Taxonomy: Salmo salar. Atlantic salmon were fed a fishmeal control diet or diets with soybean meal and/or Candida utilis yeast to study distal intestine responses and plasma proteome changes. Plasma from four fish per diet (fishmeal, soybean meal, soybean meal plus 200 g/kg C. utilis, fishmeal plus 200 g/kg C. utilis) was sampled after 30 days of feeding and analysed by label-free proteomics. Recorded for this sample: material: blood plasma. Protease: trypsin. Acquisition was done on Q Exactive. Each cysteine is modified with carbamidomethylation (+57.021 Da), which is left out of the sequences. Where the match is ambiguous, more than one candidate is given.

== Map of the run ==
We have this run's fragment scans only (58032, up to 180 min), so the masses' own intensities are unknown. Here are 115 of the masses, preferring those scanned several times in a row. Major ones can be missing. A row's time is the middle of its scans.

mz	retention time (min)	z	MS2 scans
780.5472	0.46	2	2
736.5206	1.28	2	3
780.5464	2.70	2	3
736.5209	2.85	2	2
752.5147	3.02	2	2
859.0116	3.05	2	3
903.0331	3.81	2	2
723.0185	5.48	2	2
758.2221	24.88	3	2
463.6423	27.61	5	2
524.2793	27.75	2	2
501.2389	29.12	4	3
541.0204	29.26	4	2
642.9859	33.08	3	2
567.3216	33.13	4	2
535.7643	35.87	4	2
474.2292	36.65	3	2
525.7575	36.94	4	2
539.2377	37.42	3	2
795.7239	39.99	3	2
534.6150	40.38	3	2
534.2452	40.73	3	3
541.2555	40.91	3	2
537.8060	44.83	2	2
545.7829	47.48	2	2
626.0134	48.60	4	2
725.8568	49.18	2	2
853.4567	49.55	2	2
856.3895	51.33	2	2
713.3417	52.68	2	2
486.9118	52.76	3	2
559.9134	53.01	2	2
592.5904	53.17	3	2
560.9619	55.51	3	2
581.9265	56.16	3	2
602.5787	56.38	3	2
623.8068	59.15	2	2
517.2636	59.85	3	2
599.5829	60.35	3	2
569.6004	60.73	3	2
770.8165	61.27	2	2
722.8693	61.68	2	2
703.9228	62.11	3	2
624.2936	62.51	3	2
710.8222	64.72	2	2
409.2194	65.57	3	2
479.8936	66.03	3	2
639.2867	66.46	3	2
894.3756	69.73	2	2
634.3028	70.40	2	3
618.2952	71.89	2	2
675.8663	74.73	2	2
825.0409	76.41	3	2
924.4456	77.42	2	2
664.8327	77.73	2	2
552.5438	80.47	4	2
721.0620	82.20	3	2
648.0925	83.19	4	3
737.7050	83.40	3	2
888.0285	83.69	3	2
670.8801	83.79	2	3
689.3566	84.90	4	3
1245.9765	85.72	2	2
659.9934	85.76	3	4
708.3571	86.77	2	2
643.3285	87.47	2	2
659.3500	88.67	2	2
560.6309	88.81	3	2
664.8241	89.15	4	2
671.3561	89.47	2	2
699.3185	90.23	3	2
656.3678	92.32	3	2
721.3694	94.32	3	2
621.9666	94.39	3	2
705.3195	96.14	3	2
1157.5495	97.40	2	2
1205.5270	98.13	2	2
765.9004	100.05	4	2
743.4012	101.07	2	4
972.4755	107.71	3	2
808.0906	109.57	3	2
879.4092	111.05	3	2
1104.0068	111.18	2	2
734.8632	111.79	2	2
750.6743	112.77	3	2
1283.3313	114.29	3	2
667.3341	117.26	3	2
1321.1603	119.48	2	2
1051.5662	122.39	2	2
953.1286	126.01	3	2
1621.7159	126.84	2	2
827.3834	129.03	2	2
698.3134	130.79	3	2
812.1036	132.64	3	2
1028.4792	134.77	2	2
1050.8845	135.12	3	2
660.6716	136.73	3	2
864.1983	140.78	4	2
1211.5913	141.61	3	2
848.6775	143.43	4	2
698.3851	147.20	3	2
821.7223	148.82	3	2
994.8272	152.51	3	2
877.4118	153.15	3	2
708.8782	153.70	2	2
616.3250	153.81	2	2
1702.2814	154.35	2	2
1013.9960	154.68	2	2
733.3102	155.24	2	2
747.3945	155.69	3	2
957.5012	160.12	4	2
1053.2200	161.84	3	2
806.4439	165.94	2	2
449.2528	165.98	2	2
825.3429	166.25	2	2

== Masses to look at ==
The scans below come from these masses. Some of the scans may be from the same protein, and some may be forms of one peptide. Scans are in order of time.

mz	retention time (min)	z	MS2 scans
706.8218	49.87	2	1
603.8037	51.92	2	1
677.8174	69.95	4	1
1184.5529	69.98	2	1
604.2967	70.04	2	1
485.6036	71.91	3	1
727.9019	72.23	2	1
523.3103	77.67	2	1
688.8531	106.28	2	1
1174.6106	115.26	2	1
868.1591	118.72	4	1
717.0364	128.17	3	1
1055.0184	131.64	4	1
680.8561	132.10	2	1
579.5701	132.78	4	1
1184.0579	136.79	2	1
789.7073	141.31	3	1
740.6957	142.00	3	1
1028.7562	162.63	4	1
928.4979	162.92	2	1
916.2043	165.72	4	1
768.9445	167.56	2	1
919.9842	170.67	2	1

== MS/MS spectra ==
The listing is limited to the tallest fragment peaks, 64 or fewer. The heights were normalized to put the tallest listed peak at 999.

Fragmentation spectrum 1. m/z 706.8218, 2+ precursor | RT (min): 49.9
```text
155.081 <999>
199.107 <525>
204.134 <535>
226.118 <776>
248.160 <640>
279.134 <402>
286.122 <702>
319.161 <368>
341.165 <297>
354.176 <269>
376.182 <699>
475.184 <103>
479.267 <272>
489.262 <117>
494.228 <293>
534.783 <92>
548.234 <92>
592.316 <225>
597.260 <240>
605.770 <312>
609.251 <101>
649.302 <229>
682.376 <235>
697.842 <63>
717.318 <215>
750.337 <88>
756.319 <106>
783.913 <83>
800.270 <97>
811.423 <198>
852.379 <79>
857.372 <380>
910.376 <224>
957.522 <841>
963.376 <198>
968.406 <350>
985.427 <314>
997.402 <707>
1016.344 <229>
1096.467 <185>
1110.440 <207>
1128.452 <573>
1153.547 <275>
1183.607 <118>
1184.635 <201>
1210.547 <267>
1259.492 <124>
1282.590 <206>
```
Matches:
- TTPQQTFDMDTK | firm
Protein: Apolipoprotein B-100 (LOC106571178, A0A1S3M854)
Annotation: {"248.16": "y2", "354.18": "int PQQ", "494.23": "y4", "548.23": "y9-H2O^2+", "597.26": "y10-NH3^2+", "605.77": "y10^2+", "609.25": "y5", "717.32": "int PQQTFD", "756.32": "y6", "857.37": "y7", "968.41": "y8-NH3", "985.43": "y8", "1096.47": "y9-NH3", "1210.55": "y10"}

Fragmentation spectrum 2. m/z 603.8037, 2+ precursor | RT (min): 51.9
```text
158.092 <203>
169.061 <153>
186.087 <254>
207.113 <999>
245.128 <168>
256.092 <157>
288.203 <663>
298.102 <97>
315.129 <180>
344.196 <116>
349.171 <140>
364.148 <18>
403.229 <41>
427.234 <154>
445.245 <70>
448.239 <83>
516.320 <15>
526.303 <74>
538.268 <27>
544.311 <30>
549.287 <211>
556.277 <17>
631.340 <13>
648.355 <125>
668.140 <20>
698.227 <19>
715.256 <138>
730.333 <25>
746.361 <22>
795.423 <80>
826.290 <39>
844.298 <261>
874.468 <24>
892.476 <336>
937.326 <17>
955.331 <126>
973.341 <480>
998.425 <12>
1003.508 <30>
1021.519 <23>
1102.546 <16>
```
Matches:
- NAEPFVTVSDK | firm
Protein: Apolipoprotein B-100 (LOC106571178, A0A1S3M854)
Annotation: {"158.09": "a2", "169.06": "b2-NH3", "186.09": "b2", "298.10": "b3-NH3", "315.13": "b3", "344.20": "int PFV", "349.17": "y3", "445.25": "int PFVT", "448.24": "y4", "538.27": "y10-NH3^2+", "544.31": "int PFVTV", "549.29": "y5", "631.34": "int PFVTVS", "648.36": "y6", "795.42": "y7", "874.47": "y8-H2O", "892.48": "y8", "1003.51": "y9-H2O", "1021.52": "y9"}

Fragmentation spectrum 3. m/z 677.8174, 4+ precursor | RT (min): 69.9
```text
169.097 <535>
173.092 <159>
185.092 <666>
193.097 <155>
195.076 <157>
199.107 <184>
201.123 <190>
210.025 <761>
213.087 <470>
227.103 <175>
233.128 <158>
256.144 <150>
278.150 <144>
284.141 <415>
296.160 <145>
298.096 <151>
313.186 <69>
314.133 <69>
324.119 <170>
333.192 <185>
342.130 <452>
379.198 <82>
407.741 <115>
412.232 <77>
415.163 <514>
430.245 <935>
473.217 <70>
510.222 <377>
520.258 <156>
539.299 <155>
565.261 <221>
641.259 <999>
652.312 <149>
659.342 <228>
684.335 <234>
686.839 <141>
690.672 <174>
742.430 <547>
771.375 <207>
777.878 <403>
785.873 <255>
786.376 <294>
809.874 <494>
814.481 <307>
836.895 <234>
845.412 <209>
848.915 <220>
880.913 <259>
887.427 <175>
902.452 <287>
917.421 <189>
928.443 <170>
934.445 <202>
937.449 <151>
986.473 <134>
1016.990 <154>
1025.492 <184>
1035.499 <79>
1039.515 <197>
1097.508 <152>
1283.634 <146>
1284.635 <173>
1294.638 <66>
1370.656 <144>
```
Matches:
- DPEPAMPPTTTAESPFHCPSKPWK | firm
Protein: Kininogen-1 (LOC106613935, A0A1S3T6N2)
Annotation: {"169.10": "int PA", "173.09": "int TA", "185.09": "a2", "195.08": "b2-H2O", "199.11": "int PT", "213.09": "b2", "227.10": "int PE", "256.14": "int PW-CO", "278.15": "int PPT-H2O", "284.14": "int PW", "296.16": "int PPT", "298.10": "int HC", "313.19": "int PSK", "314.13": "a3", "324.12": "b3-H2O", "333.19": "y2", "342.13": "b3", "412.23": "y3-H2O", "430.25": "y3", "473.22": "int CPSK", "510.22": "b5", "520.26": "y8^2+", "641.26": "b6", "742.43": "y6", "785.87": "y13^2+", "786.38": "y13^2+ isotope", "902.45": "y7", "928.44": "y16-H2O^2+", "937.45": "y16^2+", "1025.49": "y18-H2O^2+", "1039.52": "y8", "1283.63": "y10", "1284.64": "y10 isotope", "1370.66": "y11"}

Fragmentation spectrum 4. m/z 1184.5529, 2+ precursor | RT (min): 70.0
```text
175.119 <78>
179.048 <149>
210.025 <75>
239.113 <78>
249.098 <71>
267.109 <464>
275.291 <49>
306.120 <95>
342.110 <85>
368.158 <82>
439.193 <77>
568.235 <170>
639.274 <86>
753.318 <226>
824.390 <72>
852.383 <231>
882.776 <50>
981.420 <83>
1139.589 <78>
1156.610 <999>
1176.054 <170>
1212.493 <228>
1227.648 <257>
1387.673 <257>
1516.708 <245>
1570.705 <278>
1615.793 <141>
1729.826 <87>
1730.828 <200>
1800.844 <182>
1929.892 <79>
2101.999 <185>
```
Matches:
- HETAEANVECAPGPLQNEVFR | firm
Protein: Kininogen-1 (LOC106613935, A0A1S3T6N2)
Annotation: {"175.12": "y1", "239.11": "a2", "249.10": "b2-H2O", "267.11": "b2", "368.16": "b3", "439.19": "b4", "568.24": "b5", "639.27": "b6", "753.32": "b7", "824.39": "a8", "852.38": "b8", "981.42": "b9", "1139.59": "y10-NH3", "1156.61": "y10", "1176.05": "p-NH3^2+", "1212.49": "b11", "1227.65": "y11", "1387.67": "y12", "1516.71": "y13", "1615.79": "y14", "1729.83": "y15", "1800.84": "y16", "1929.89": "y17", "2102.00": "y19"}

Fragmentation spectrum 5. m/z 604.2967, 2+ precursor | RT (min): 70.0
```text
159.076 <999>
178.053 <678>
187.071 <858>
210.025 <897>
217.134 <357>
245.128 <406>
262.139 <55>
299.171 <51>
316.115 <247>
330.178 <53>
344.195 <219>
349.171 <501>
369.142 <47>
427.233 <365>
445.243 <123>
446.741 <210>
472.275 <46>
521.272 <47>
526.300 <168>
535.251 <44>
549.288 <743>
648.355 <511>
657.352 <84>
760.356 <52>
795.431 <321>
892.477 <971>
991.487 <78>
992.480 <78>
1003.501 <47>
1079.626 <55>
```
Against scan 2, the neutral mass is about 0.99 Da heavier. Shared peaks include scan 2's y3, y5, y6, y7 and y8. Shifted by that mass: that scan's b2 to 187.07, b3 to 316.12.
Matches:
- N[Deamidated]AEPFVTVSDK | firm
Protein: Apolipoprotein B-100 (LOC106571178, A0A1S3M854)
Annotation: {"159.08": "a2", "187.07": "b2", "217.13": "int PF-CO", "245.13": "int PF", "262.14": "y2", "316.12": "b3", "344.20": "int PFV", "349.17": "y3", "445.24": "int PFVT", "446.74": "y8^2+", "549.29": "y5", "648.36": "y6", "760.36": "b7", "795.43": "y7", "892.48": "y8", "1003.50": "y9-H2O"}

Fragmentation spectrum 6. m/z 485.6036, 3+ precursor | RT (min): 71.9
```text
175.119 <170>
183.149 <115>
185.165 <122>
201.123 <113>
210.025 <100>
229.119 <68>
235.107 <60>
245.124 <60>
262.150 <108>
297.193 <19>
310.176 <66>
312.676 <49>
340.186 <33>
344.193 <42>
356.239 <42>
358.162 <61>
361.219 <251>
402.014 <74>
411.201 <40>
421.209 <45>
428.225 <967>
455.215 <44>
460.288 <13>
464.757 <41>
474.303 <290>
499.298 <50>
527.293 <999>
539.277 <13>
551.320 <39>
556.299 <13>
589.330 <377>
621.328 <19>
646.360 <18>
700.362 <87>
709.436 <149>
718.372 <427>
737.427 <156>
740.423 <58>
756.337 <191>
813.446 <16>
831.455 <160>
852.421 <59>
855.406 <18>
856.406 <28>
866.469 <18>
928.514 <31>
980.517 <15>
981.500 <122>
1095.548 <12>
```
Matches:
- RVGDVPLEDIVSR | firm
Protein: Apolipoprotein B-100 (LOC106571178, A0A1S3M854)
Annotation: {"175.12": "y1", "201.12": "int DI-CO", "229.12": "int DI", "245.12": "y2-NH3", "262.15": "y2", "312.68": "b6^2+", "340.19": "int PLE", "344.19": "y3-NH3", "358.16": "int LED", "361.22": "y3", "411.20": "b4-NH3", "428.23": "b4", "455.22": "int PLED", "464.76": "y8^2+", "474.30": "y4", "499.30": "a5", "527.29": "b5", "539.28": "b10-NH3^2+", "589.33": "y5", "700.36": "y6-H2O", "709.44": "a7", "718.37": "y6", "737.43": "b7", "813.45": "y7-H2O", "831.46": "y7", "866.47": "b8", "928.51": "y8", "981.50": "b9"}

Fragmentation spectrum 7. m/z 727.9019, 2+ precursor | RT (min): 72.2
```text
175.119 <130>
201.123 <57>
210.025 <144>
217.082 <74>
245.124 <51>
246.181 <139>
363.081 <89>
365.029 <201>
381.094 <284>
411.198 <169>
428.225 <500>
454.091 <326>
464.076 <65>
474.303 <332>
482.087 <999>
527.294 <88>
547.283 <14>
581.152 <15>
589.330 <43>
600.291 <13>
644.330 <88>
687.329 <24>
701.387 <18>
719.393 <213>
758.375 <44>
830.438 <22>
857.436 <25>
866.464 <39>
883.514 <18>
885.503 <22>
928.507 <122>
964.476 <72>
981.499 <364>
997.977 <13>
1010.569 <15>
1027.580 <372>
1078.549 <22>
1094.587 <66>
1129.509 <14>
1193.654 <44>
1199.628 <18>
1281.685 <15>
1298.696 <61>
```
Same neutral mass as scan 6, in a different charge state and at about the same time. The peaks in common include scan 6's b4, b5, b9, y1, y4, y5 and y8.
Matches:
- RVGDVPLEDIVSR | firm
Protein: Apolipoprotein B-100 (LOC106571178, A0A1S3M854)
Annotation: {"175.12": "y1", "245.12": "y2-NH3", "411.20": "b4-NH3", "428.23": "b4", "474.30": "y4", "527.29": "b5", "589.33": "y5", "719.39": "p-NH3^2+", "928.51": "y8", "964.48": "b9-NH3", "981.50": "b9", "1027.58": "y9", "1094.59": "b10", "1193.65": "b11", "1199.63": "y11", "1298.70": "y12"}

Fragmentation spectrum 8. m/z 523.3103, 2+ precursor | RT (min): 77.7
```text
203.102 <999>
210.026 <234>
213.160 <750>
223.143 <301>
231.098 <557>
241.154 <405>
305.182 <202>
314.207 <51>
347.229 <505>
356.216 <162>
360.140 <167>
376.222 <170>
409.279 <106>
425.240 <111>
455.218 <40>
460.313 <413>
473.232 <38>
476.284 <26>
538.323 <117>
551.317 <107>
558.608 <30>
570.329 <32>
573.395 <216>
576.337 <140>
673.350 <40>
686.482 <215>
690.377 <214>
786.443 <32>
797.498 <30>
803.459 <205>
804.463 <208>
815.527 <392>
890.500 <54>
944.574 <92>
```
Matches:
- TEELIISLK | firm
Protein: Apolipoprotein B-100 (LOC106571178, A0A1S3M854)
Annotation: {"203.10": "a2", "231.10": "b2", "314.21": "int IIS", "347.23": "y3", "356.22": "int ELI", "360.14": "b3", "455.22": "b4-H2O", "460.31": "y4", "573.40": "y5", "686.48": "y6", "815.53": "y7", "944.57": "y8"}

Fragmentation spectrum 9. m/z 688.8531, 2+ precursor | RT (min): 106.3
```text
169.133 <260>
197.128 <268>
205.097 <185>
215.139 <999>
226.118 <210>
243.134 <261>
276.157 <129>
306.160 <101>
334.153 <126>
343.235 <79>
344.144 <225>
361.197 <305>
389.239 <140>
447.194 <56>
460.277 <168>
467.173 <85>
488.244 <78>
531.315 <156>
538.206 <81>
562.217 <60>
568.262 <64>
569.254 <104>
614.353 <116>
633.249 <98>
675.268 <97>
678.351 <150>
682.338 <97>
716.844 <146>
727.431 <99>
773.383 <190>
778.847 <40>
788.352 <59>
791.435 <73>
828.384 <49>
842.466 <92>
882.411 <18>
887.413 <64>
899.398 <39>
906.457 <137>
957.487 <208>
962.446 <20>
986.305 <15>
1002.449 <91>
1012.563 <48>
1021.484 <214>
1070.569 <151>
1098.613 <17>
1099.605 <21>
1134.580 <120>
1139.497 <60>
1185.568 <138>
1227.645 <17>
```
Matches:
- EILDDLM[Oxidation]AAIEK | firm
Protein: Apolipoprotein B-100 (LOC106571178, A0A1S3M854)
Annotation: {"215.14": "a2", "243.13": "b2", "276.16": "y2", "344.14": "int LDD", "389.24": "y3", "447.19": "int DLM[Oxidation]A", "460.28": "y4", "531.32": "y5", "568.26": "b5-H2O", "614.35": "y6-CH4SO", "678.35": "y6", "727.43": "y7-CH4SO", "791.44": "y7", "828.38": "b7-H2O", "842.47": "y8-CH4SO", "906.46": "y8", "957.49": "y9-CH4SO", "1021.48": "y9", "1070.57": "y10-CH4SO", "1134.58": "y10"}

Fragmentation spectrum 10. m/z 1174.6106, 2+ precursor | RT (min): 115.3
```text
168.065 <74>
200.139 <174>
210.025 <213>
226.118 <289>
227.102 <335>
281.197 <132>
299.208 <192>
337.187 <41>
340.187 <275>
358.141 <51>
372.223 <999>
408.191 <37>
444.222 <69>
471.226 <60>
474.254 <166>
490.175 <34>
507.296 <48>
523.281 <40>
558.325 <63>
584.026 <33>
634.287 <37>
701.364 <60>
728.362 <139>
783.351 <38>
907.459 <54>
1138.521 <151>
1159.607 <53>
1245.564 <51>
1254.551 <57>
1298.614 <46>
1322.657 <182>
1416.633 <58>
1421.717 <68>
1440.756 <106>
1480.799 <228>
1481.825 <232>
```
Matches:
- AKVPEIMSAVYMEDILSVPQK | good
Protein: Apolipoprotein B-100 (LOC106571178, A0A1S3M854)
Annotation: {"200.14": "b2", "281.20": "b3-H2O", "299.21": "b3", "340.19": "int PEI", "372.22": "y3", "471.23": "int PEIM", "507.30": "b5-H2O", "558.33": "y5", "1159.61": "y10", "1322.66": "y11", "1421.72": "y12"}

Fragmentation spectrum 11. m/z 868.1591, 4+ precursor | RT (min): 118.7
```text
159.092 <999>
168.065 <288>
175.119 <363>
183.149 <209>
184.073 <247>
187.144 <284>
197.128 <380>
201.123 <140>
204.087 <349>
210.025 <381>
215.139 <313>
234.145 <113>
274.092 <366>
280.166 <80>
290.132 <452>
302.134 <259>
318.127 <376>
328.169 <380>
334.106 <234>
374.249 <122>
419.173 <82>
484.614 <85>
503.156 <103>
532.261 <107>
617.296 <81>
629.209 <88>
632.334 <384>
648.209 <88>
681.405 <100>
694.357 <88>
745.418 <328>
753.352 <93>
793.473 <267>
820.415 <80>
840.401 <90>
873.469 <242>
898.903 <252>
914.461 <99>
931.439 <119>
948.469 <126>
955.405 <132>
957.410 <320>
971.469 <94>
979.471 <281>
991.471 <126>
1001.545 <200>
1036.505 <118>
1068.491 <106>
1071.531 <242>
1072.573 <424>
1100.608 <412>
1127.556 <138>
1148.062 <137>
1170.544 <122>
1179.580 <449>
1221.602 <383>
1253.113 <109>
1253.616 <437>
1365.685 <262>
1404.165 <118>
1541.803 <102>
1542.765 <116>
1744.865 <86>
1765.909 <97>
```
Matches:
- LTMWMSDVFSEAIS[Formyl]THAM[Oxidation]SDIAQQIEEAKR | speculative
- LTMWMSDVFSEAISTHAM[Oxidation]S[Formyl]DIAQQIEEAKR | speculative
Same sequence; the site is what is uncertain.
Protein: Apolipoprotein B-100 (LOC106571178, A0A1S3M854), if the peptide is right
Annotation (top candidate): {"159.09": "imm W", "175.12": "y1", "187.14": "a2", "197.13": "b2-H2O", "215.14": "b2", "302.13": "int SDV", "328.17": "b3-H2O", "334.11": "int MSD", "374.25": "y3", "419.17": "int TMW", "532.26": "b4", "632.33": "y5", "694.36": "y12^2+", "745.42": "y6", "873.47": "y7", "971.47": "y17-NH3^2+", "1001.55": "y8", "1036.51": "y18^2+", "1072.57": "y9", "1127.56": "y20-H2O^2+", "1221.60": "y22-CH4SO^2+", "1253.62": "y22^2+", "1404.17": "y25^2+"}

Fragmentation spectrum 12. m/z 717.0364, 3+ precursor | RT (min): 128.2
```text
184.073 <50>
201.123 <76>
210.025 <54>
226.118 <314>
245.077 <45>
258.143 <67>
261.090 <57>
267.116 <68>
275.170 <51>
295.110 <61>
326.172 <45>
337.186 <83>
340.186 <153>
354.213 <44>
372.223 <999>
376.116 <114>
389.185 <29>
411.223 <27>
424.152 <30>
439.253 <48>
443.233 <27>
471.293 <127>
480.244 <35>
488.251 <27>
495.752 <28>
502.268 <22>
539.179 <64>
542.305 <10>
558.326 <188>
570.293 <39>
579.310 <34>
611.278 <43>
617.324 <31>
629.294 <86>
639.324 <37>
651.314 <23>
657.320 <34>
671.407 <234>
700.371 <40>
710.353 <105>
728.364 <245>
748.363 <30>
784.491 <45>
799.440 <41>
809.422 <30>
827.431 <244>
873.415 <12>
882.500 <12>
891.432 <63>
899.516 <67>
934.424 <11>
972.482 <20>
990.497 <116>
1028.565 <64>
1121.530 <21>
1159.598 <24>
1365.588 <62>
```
Against scan 10, this peptide measures about 199.12 Da lighter. The peaks in common include that scan's y3, y5 and y10.
Matches:
- VPEIMSAVYMEDILSVPQK | firm
Protein: Apolipoprotein B-100 (LOC106571178, A0A1S3M854)
Annotation: {"201.12": "int LS", "226.12": "int PQ", "245.08": "int ED", "258.14": "y2-NH3", "261.09": "int ME", "267.12": "int YM-CO", "275.17": "y2", "295.11": "int YM", "326.17": "b3", "340.19": "int PEI", "354.21": "y3-H2O", "372.22": "y3", "376.12": "int MED", "389.19": "int MSAV", "424.15": "int YME", "439.25": "b4", "471.29": "y4", "539.18": "int YMED", "558.33": "y5", "570.29": "b5", "629.29": "int PEIMSA", "657.32": "b6", "671.41": "y6", "700.37": "a7", "710.35": "b7-H2O", "728.36": "b7", "784.49": "y7", "799.44": "a8", "809.42": "b8-H2O", "827.43": "b8", "882.50": "y8-NH3", "899.52": "y8", "972.48": "b9-H2O", "990.50": "b9", "1028.57": "y9", "1121.53": "b10", "1159.60": "y10", "1365.59": "b12"}

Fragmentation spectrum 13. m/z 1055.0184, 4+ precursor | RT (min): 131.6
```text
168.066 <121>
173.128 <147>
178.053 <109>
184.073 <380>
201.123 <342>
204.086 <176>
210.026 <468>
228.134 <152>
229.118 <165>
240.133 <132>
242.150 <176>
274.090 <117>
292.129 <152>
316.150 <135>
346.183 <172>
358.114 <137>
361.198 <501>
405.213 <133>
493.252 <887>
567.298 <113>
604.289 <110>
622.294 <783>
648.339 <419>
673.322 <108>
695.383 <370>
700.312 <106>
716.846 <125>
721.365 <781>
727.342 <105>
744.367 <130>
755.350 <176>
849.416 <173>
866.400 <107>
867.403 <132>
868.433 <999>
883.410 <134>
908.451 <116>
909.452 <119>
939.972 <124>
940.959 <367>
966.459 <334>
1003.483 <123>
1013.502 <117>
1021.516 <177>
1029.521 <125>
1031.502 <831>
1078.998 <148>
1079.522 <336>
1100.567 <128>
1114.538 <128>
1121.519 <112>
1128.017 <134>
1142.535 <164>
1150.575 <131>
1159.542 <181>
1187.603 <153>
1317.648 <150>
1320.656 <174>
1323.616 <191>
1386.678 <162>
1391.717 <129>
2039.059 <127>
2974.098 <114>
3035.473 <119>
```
Matches:
- YNEKLPYGNQLALYQILEASTAQSDSGTQYFVEFNGR selected as M+2 | good
Protein: Kininogen-1 (LOC106613935, A0A1S3T6N2)
Annotation: {"201.12": "int VE-CO", "229.12": "int VE", "242.15": "int QL", "292.13": "int YQ", "346.18": "y3", "405.21": "int LYQ", "493.25": "y4", "604.29": "b10^2+", "622.29": "y5", "648.34": "b5", "721.37": "y6", "744.37": "b13-NH3^2+", "868.43": "y7", "908.45": "b7", "909.45": "b7 isotope", "1013.50": "y8-H2O", "1031.50": "y8", "1079.52": "b9", "1142.54": "y9-NH3", "1159.54": "y9", "1317.65": "y11", "1320.66": "b11", "1391.72": "b12"}

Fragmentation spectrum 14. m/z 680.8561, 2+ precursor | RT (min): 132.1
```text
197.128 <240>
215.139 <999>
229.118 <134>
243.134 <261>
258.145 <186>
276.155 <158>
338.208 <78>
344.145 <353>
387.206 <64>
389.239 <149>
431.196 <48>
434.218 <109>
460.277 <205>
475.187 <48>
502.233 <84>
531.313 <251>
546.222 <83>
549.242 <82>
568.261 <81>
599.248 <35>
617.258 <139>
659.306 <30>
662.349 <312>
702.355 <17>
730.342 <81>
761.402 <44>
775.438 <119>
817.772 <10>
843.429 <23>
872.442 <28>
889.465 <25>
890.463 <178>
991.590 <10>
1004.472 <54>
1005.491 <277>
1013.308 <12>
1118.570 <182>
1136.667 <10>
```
Against scan 9, this peptide measures about 15.99 Da lighter. The peaks in common include that scan's b2, y2, y3, y4 and y5. Moved by the same mass: that scan's y6 to 662.35, y7 to 775.44, y8 to 890.46, y9 to 1005.49, y10 to 1118.57.
Matches:
- EILDDLMAAIEK | firm
Protein: Apolipoprotein B-100 (LOC106571178, A0A1S3M854)
Annotation: {"215.14": "a2", "229.12": "int LD", "243.13": "b2", "258.15": "y2-H2O", "276.16": "y2", "338.21": "b3-H2O", "344.15": "int LDD", "387.21": "int LMAA", "389.24": "y3", "431.20": "int DLMA", "460.28": "y4", "475.19": "int DDLM", "531.31": "y5", "568.26": "b5-H2O", "662.35": "y6", "775.44": "y7", "890.46": "y8", "1005.49": "y9", "1118.57": "y10"}

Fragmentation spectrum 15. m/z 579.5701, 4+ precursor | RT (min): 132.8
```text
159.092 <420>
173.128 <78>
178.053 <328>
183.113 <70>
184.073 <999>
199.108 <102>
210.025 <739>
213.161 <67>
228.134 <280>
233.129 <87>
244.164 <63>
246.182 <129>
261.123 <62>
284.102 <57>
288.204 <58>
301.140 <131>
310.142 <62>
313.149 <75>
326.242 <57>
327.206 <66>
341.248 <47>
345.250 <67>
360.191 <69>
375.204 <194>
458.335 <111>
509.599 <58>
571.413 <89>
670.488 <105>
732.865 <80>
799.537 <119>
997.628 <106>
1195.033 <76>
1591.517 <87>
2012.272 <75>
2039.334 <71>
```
Matches:
- LNVQTTWNMEVPTEVLLVVK selected as M+2 | good
Protein: Apolipoprotein B-100 (LOC106571178, A0A1S3M854)
Annotation: {"159.09": "imm W", "173.13": "y3^2+", "228.13": "b2", "246.18": "y2", "326.24": "int VLL", "327.21": "b3", "345.25": "y3", "458.34": "y4", "571.41": "y5", "670.49": "y6", "799.54": "y7", "997.63": "y9"}

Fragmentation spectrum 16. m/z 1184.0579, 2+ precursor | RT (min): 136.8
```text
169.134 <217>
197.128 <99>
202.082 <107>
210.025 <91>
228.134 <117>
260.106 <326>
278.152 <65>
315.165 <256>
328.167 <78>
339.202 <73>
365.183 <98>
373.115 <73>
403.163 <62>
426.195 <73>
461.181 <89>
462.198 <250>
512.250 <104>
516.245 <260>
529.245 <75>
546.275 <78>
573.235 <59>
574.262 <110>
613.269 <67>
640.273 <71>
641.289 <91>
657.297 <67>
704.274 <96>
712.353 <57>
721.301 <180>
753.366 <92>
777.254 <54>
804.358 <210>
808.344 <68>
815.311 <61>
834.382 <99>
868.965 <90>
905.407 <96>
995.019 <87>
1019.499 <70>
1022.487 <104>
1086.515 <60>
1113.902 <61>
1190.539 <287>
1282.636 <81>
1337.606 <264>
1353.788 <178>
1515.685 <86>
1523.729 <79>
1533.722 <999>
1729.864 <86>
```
Matches:
- MQSNIM[Oxidation]IPVFGDLTYEFSMK | firm
Protein: Apolipoprotein B-100 (LOC106571178, A0A1S3M854)
Annotation: {"169.13": "int PV-CO", "197.13": "int PV", "202.08": "int SN", "228.13": "int NI", "260.11": "b2", "278.15": "y2", "315.17": "int SNI", "365.18": "y3", "461.18": "b4", "462.20": "int SNIM[Oxidation]", "512.25": "y4", "516.25": "int PVFGD", "574.26": "b5", "641.29": "y5", "657.30": "b6-CH4SO", "704.27": "b6-NH3", "721.30": "b6", "804.36": "y6", "834.38": "b7", "905.41": "y7", "1190.54": "y10", "1337.61": "y11", "1533.72": "y13"}

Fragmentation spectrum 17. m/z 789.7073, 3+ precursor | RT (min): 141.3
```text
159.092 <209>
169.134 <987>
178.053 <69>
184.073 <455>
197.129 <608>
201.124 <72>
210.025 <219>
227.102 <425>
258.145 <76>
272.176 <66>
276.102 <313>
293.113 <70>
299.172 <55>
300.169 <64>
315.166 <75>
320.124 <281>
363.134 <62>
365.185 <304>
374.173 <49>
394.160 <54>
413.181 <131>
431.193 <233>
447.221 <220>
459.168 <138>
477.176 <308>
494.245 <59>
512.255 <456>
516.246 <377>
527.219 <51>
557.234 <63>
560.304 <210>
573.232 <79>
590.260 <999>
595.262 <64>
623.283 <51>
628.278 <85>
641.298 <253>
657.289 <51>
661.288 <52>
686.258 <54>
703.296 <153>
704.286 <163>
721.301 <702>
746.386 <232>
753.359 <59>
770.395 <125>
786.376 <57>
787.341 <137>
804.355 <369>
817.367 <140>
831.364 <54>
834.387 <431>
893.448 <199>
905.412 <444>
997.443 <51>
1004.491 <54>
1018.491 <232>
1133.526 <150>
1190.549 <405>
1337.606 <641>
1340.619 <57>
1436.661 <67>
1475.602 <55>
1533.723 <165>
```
Same neutral mass as scan 16, in a different charge state, but 5 min later. A modification may sit on another residue here, which would move the fragments between the two sites. The peaks in common include scan 16's y3, y4, y5, y6, y7, y10, y11 and y13.
Matches:
- M[Oxidation]QSNIMIPVFGDLTYEFSMK | firm
Protein: Apolipoprotein B-100 (LOC106571178, A0A1S3M854)
Annotation: {"169.13": "int PV-CO", "197.13": "int PV", "276.10": "b2", "293.11": "int YE", "315.17": "int SNI", "320.12": "int FGD", "363.13": "b3", "365.19": "y3", "394.16": "int TYE", "413.18": "b4-CH4SO", "459.17": "b4-H2O", "477.18": "b4", "494.25": "y4-H2O", "512.26": "y4", "516.25": "int PVFGD", "573.23": "b5-NH3", "590.26": "b5", "623.28": "y5-H2O", "641.30": "y5", "703.30": "b6-H2O", "721.30": "b6", "787.34": "y6-NH3", "804.36": "y6", "817.37": "b7-NH3", "834.39": "b7", "905.41": "y7", "1018.49": "y8", "1133.53": "y9", "1190.55": "y10", "1337.61": "y11", "1436.66": "y12", "1533.72": "y13"}

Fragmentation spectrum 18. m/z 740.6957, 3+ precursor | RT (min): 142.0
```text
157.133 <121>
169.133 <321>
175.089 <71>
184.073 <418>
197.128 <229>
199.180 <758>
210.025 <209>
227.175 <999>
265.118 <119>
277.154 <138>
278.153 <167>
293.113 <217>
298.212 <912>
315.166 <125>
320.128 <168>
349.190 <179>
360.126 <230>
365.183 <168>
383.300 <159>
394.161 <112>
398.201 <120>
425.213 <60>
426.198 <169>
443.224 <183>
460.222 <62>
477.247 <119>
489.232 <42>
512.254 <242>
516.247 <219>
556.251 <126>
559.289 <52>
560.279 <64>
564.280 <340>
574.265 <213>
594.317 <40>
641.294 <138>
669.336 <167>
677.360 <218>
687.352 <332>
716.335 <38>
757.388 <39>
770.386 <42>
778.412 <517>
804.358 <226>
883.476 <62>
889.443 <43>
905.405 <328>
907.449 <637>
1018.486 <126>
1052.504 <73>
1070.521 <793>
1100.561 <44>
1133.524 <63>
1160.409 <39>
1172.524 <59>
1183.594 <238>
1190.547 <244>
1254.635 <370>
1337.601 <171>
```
Relative to scan 17, this peptide measures about 147.03 Da lighter. Shared peaks include scan 17's y4, y5, y6, y7, y8, y9, y10 and y11. Shifted by that mass: that scan's b5 to 443.22 (b4 here), b6 to 574.27 (b5 here), b7 to 687.35 (b6 here).
Matches:
- QSNIMIPVFGDLTYEFSMK | firm
Protein: Apolipoprotein B-100 (LOC106571178, A0A1S3M854)
Annotation: {"278.15": "y2", "315.17": "int SNI", "365.18": "y3", "394.16": "int TYE", "425.21": "b4-H2O", "426.20": "b4-NH3", "443.22": "b4", "512.25": "y4", "516.25": "int PVFGD", "556.25": "b5-H2O", "574.27": "b5", "641.29": "y5", "669.34": "b6-H2O", "687.35": "b6", "804.36": "y6", "883.48": "b8", "889.44": "y15^2+", "905.41": "y7", "1018.49": "y8", "1070.52": "b10-NH3", "1133.52": "y9", "1172.52": "y10-H2O", "1190.55": "y10", "1337.60": "y11"}

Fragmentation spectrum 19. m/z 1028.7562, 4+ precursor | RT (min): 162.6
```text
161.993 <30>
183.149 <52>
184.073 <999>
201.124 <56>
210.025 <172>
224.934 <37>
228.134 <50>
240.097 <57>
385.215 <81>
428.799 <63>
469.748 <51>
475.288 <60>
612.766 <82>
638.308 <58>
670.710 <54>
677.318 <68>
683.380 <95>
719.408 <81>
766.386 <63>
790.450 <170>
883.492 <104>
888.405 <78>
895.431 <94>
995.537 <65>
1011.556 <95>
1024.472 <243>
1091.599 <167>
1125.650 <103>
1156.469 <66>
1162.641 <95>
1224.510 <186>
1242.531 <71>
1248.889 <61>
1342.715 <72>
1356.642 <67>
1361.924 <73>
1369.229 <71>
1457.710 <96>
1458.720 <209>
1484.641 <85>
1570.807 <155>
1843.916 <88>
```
Matches:
- EYRDLFAEMSIEQLNADIQSWIDSMIQSINAIHTK selected as M+2 | good
Protein: Apolipoprotein B-100 (LOC106571178, A0A1S3M854)
Annotation: {"385.22": "y3", "612.77": "b10-H2O^2+", "677.32": "b5", "683.38": "y6", "883.49": "y8", "895.43": "b7", "1011.56": "y9", "1024.47": "b8", "1224.51": "b10-H2O", "1242.53": "b10", "1342.72": "y12", "1457.71": "y13", "1458.72": "y13 isotope", "1484.64": "b12", "1570.81": "y14", "1843.92": "y16"}

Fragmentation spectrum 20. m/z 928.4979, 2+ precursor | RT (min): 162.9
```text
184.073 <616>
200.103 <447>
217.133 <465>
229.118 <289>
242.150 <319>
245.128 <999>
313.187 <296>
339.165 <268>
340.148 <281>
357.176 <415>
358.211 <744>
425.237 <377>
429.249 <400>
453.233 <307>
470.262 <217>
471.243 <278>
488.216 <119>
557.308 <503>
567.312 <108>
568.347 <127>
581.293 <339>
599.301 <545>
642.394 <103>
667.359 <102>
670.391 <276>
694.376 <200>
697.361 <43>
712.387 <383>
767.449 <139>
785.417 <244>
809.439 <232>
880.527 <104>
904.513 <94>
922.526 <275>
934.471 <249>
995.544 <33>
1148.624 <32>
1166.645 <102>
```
Matches:
- QIDIEIPIPFIAQLDM | firm
Protein: Apolipoprotein B-100 (LOC106571178, A0A1S3M854)
Annotation: {"242.15": "b2", "313.19": "int IAQ", "339.17": "b3-H2O", "340.15": "b3-NH3", "357.18": "b3", "358.21": "int IPF", "429.25": "int PFIA", "453.23": "b4-NH3", "470.26": "b4", "471.24": "int IDIE", "488.22": "y4-H2O", "557.31": "int PFIAQ", "568.35": "int PIPFI", "581.29": "b5-H2O", "599.30": "b5", "670.39": "int PFIAQL", "694.38": "b6-H2O", "712.39": "b6", "809.44": "b7", "904.51": "b8-H2O", "922.53": "b8", "934.47": "y8", "1148.62": "b10-H2O", "1166.65": "b10"}

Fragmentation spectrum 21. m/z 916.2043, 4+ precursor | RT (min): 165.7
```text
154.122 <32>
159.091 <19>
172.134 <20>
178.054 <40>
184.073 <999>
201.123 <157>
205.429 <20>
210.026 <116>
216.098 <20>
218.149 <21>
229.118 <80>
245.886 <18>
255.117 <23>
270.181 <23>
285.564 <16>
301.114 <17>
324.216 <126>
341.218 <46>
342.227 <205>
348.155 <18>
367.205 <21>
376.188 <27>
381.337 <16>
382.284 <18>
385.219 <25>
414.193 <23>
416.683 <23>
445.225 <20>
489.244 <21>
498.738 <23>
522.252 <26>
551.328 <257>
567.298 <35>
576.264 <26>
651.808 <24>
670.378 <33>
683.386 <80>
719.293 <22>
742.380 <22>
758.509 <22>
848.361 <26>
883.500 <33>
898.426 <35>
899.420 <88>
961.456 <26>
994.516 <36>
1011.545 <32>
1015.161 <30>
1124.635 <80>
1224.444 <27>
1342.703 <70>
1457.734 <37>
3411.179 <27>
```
Matches:
- DLFAEMSIEQLNADIQSWIDSMIQSINAIHTK | good
Protein: Apolipoprotein B-100 (LOC106571178, A0A1S3M854)
Annotation: {"159.09": "imm W", "201.12": "a2", "229.12": "b2", "301.11": "int NAD", "348.16": "int FAE", "367.21": "y3-H2O", "376.19": "b3", "385.22": "y3", "551.33": "y5-H2O", "576.26": "b5", "683.39": "y6", "883.50": "y8", "994.52": "y9-NH3", "1011.55": "y9", "1124.64": "y10", "1342.70": "y12", "1457.73": "y13"}

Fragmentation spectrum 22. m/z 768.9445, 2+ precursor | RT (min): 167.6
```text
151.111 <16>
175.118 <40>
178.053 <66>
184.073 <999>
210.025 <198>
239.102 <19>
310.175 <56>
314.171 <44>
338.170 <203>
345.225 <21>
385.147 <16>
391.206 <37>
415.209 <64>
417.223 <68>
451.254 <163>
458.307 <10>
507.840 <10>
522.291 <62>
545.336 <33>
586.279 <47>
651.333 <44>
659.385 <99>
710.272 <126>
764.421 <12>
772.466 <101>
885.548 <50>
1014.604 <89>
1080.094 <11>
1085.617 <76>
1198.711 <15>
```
Matches: unassigned

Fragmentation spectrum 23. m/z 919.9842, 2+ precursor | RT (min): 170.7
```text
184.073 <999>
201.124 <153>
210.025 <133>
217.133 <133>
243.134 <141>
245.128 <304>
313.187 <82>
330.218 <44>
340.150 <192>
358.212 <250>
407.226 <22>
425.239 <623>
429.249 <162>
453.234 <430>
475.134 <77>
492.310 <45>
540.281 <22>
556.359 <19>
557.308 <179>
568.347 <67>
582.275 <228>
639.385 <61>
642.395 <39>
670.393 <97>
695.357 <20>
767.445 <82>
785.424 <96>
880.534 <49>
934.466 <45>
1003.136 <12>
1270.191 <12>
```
Relative to scan 20, this peptide measures about 17.03 Da lighter. Shared peaks include scan 20's y8. Shifted by that mass: scan 20's b3 to 340.15, b4 to 453.23, b5 to 582.28, b6 to 695.36.
Matches:
- [Gln->pyro-Glu]-QIDIEIPIPFIAQLDM | good
Protein: Apolipoprotein B-100 (LOC106571178, A0A1S3M854)
Annotation: {"340.15": "b3", "425.24": "a4", "453.23": "b4", "582.28": "b5", "695.36": "b6", "934.47": "y8"}

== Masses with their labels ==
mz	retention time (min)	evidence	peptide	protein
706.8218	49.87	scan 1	TTPQQTFDMDTK	Apolipoprotein B-100 (A0A1S3M854)
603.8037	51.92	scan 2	NAEPFVTVSDK	Apolipoprotein B-100 (A0A1S3M854)
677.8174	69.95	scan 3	DPEPAMPPTTTAESPFHCPSKPWK	Kininogen-1 (A0A1S3T6N2)
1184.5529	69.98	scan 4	HETAEANVECAPGPLQNEVFR	Kininogen-1 (A0A1S3T6N2)
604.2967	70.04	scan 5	N[Deamidated]AEPFVTVSDK	Apolipoprotein B-100 (A0A1S3M854)
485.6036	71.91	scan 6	RVGDVPLEDIVSR	Apolipoprotein B-100 (A0A1S3M854)
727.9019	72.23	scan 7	RVGDVPLEDIVSR	Apolipoprotein B-100 (A0A1S3M854)
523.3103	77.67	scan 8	TEELIISLK	Apolipoprotein B-100 (A0A1S3M854)
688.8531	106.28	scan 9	EILDDLM[Oxidation]AAIEK	Apolipoprotein B-100 (A0A1S3M854)
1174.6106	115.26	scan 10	AKVPEIMSAVYMEDILSVPQK	Apolipoprotein B-100 (A0A1S3M854)
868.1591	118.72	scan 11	LTMWMSDVFSEAIS[Formyl]THAM[Oxidation]SDIAQQIEEAKR (only a guess)	Apolipoprotein B-100 (A0A1S3M854), if the peptide is right
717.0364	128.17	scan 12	VPEIMSAVYMEDILSVPQK	Apolipoprotein B-100 (A0A1S3M854)
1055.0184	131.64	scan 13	YNEKLPYGNQLALYQILEASTAQSDSGTQYFVEFNGR selected as M+2	Kininogen-1 (A0A1S3T6N2)
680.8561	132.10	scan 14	EILDDLMAAIEK	Apolipoprotein B-100 (A0A1S3M854)
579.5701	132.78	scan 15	LNVQTTWNMEVPTEVLLVVK selected as M+2	Apolipoprotein B-100 (A0A1S3M854)
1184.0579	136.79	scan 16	MQSNIM[Oxidation]IPVFGDLTYEFSMK	Apolipoprotein B-100 (A0A1S3M854)
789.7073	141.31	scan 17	M[Oxidation]QSNIMIPVFGDLTYEFSMK	Apolipoprotein B-100 (A0A1S3M854)
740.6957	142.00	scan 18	QSNIMIPVFGDLTYEFSMK	Apolipoprotein B-100 (A0A1S3M854)
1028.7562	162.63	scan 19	EYRDLFAEMSIEQLNADIQSWIDSMIQSINAIHTK selected as M+2	Apolipoprotein B-100 (A0A1S3M854)
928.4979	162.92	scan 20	QIDIEIPIPFIAQLDM	Apolipoprotein B-100 (A0A1S3M854)
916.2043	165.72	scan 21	DLFAEMSIEQLNADIQSWIDSMIQSINAIHTK	Apolipoprotein B-100 (A0A1S3M854)
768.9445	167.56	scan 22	unlabelled	-
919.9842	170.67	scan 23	[Gln->pyro-Glu]-QIDIEIPIPFIAQLDM	Apolipoprotein B-100 (A0A1S3M854)

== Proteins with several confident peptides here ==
- Scans 1, 2, 5, 6, 7, 8, 9, 10, 12, 14, 15, 16, 17, 18, 19, 20, 21 and 23: 13 peptides of Apolipoprotein B-100 (LOC106571178, A0A1S3M854). These scans cover residues 2660-2671, 2789-2808, 2972-3012, 3148-3159, 3170-3182, 3194-3202, 3242-3276 and 3287-3313 of its 3313 residues. Scan 11 may belong here too.
- Scans 3, 4 and 13: 3 peptides of Kininogen-1 (LOC106613935, A0A1S3T6N2). These scans cover residues 50-86, 246-266 and 313-336 of its 371 residues.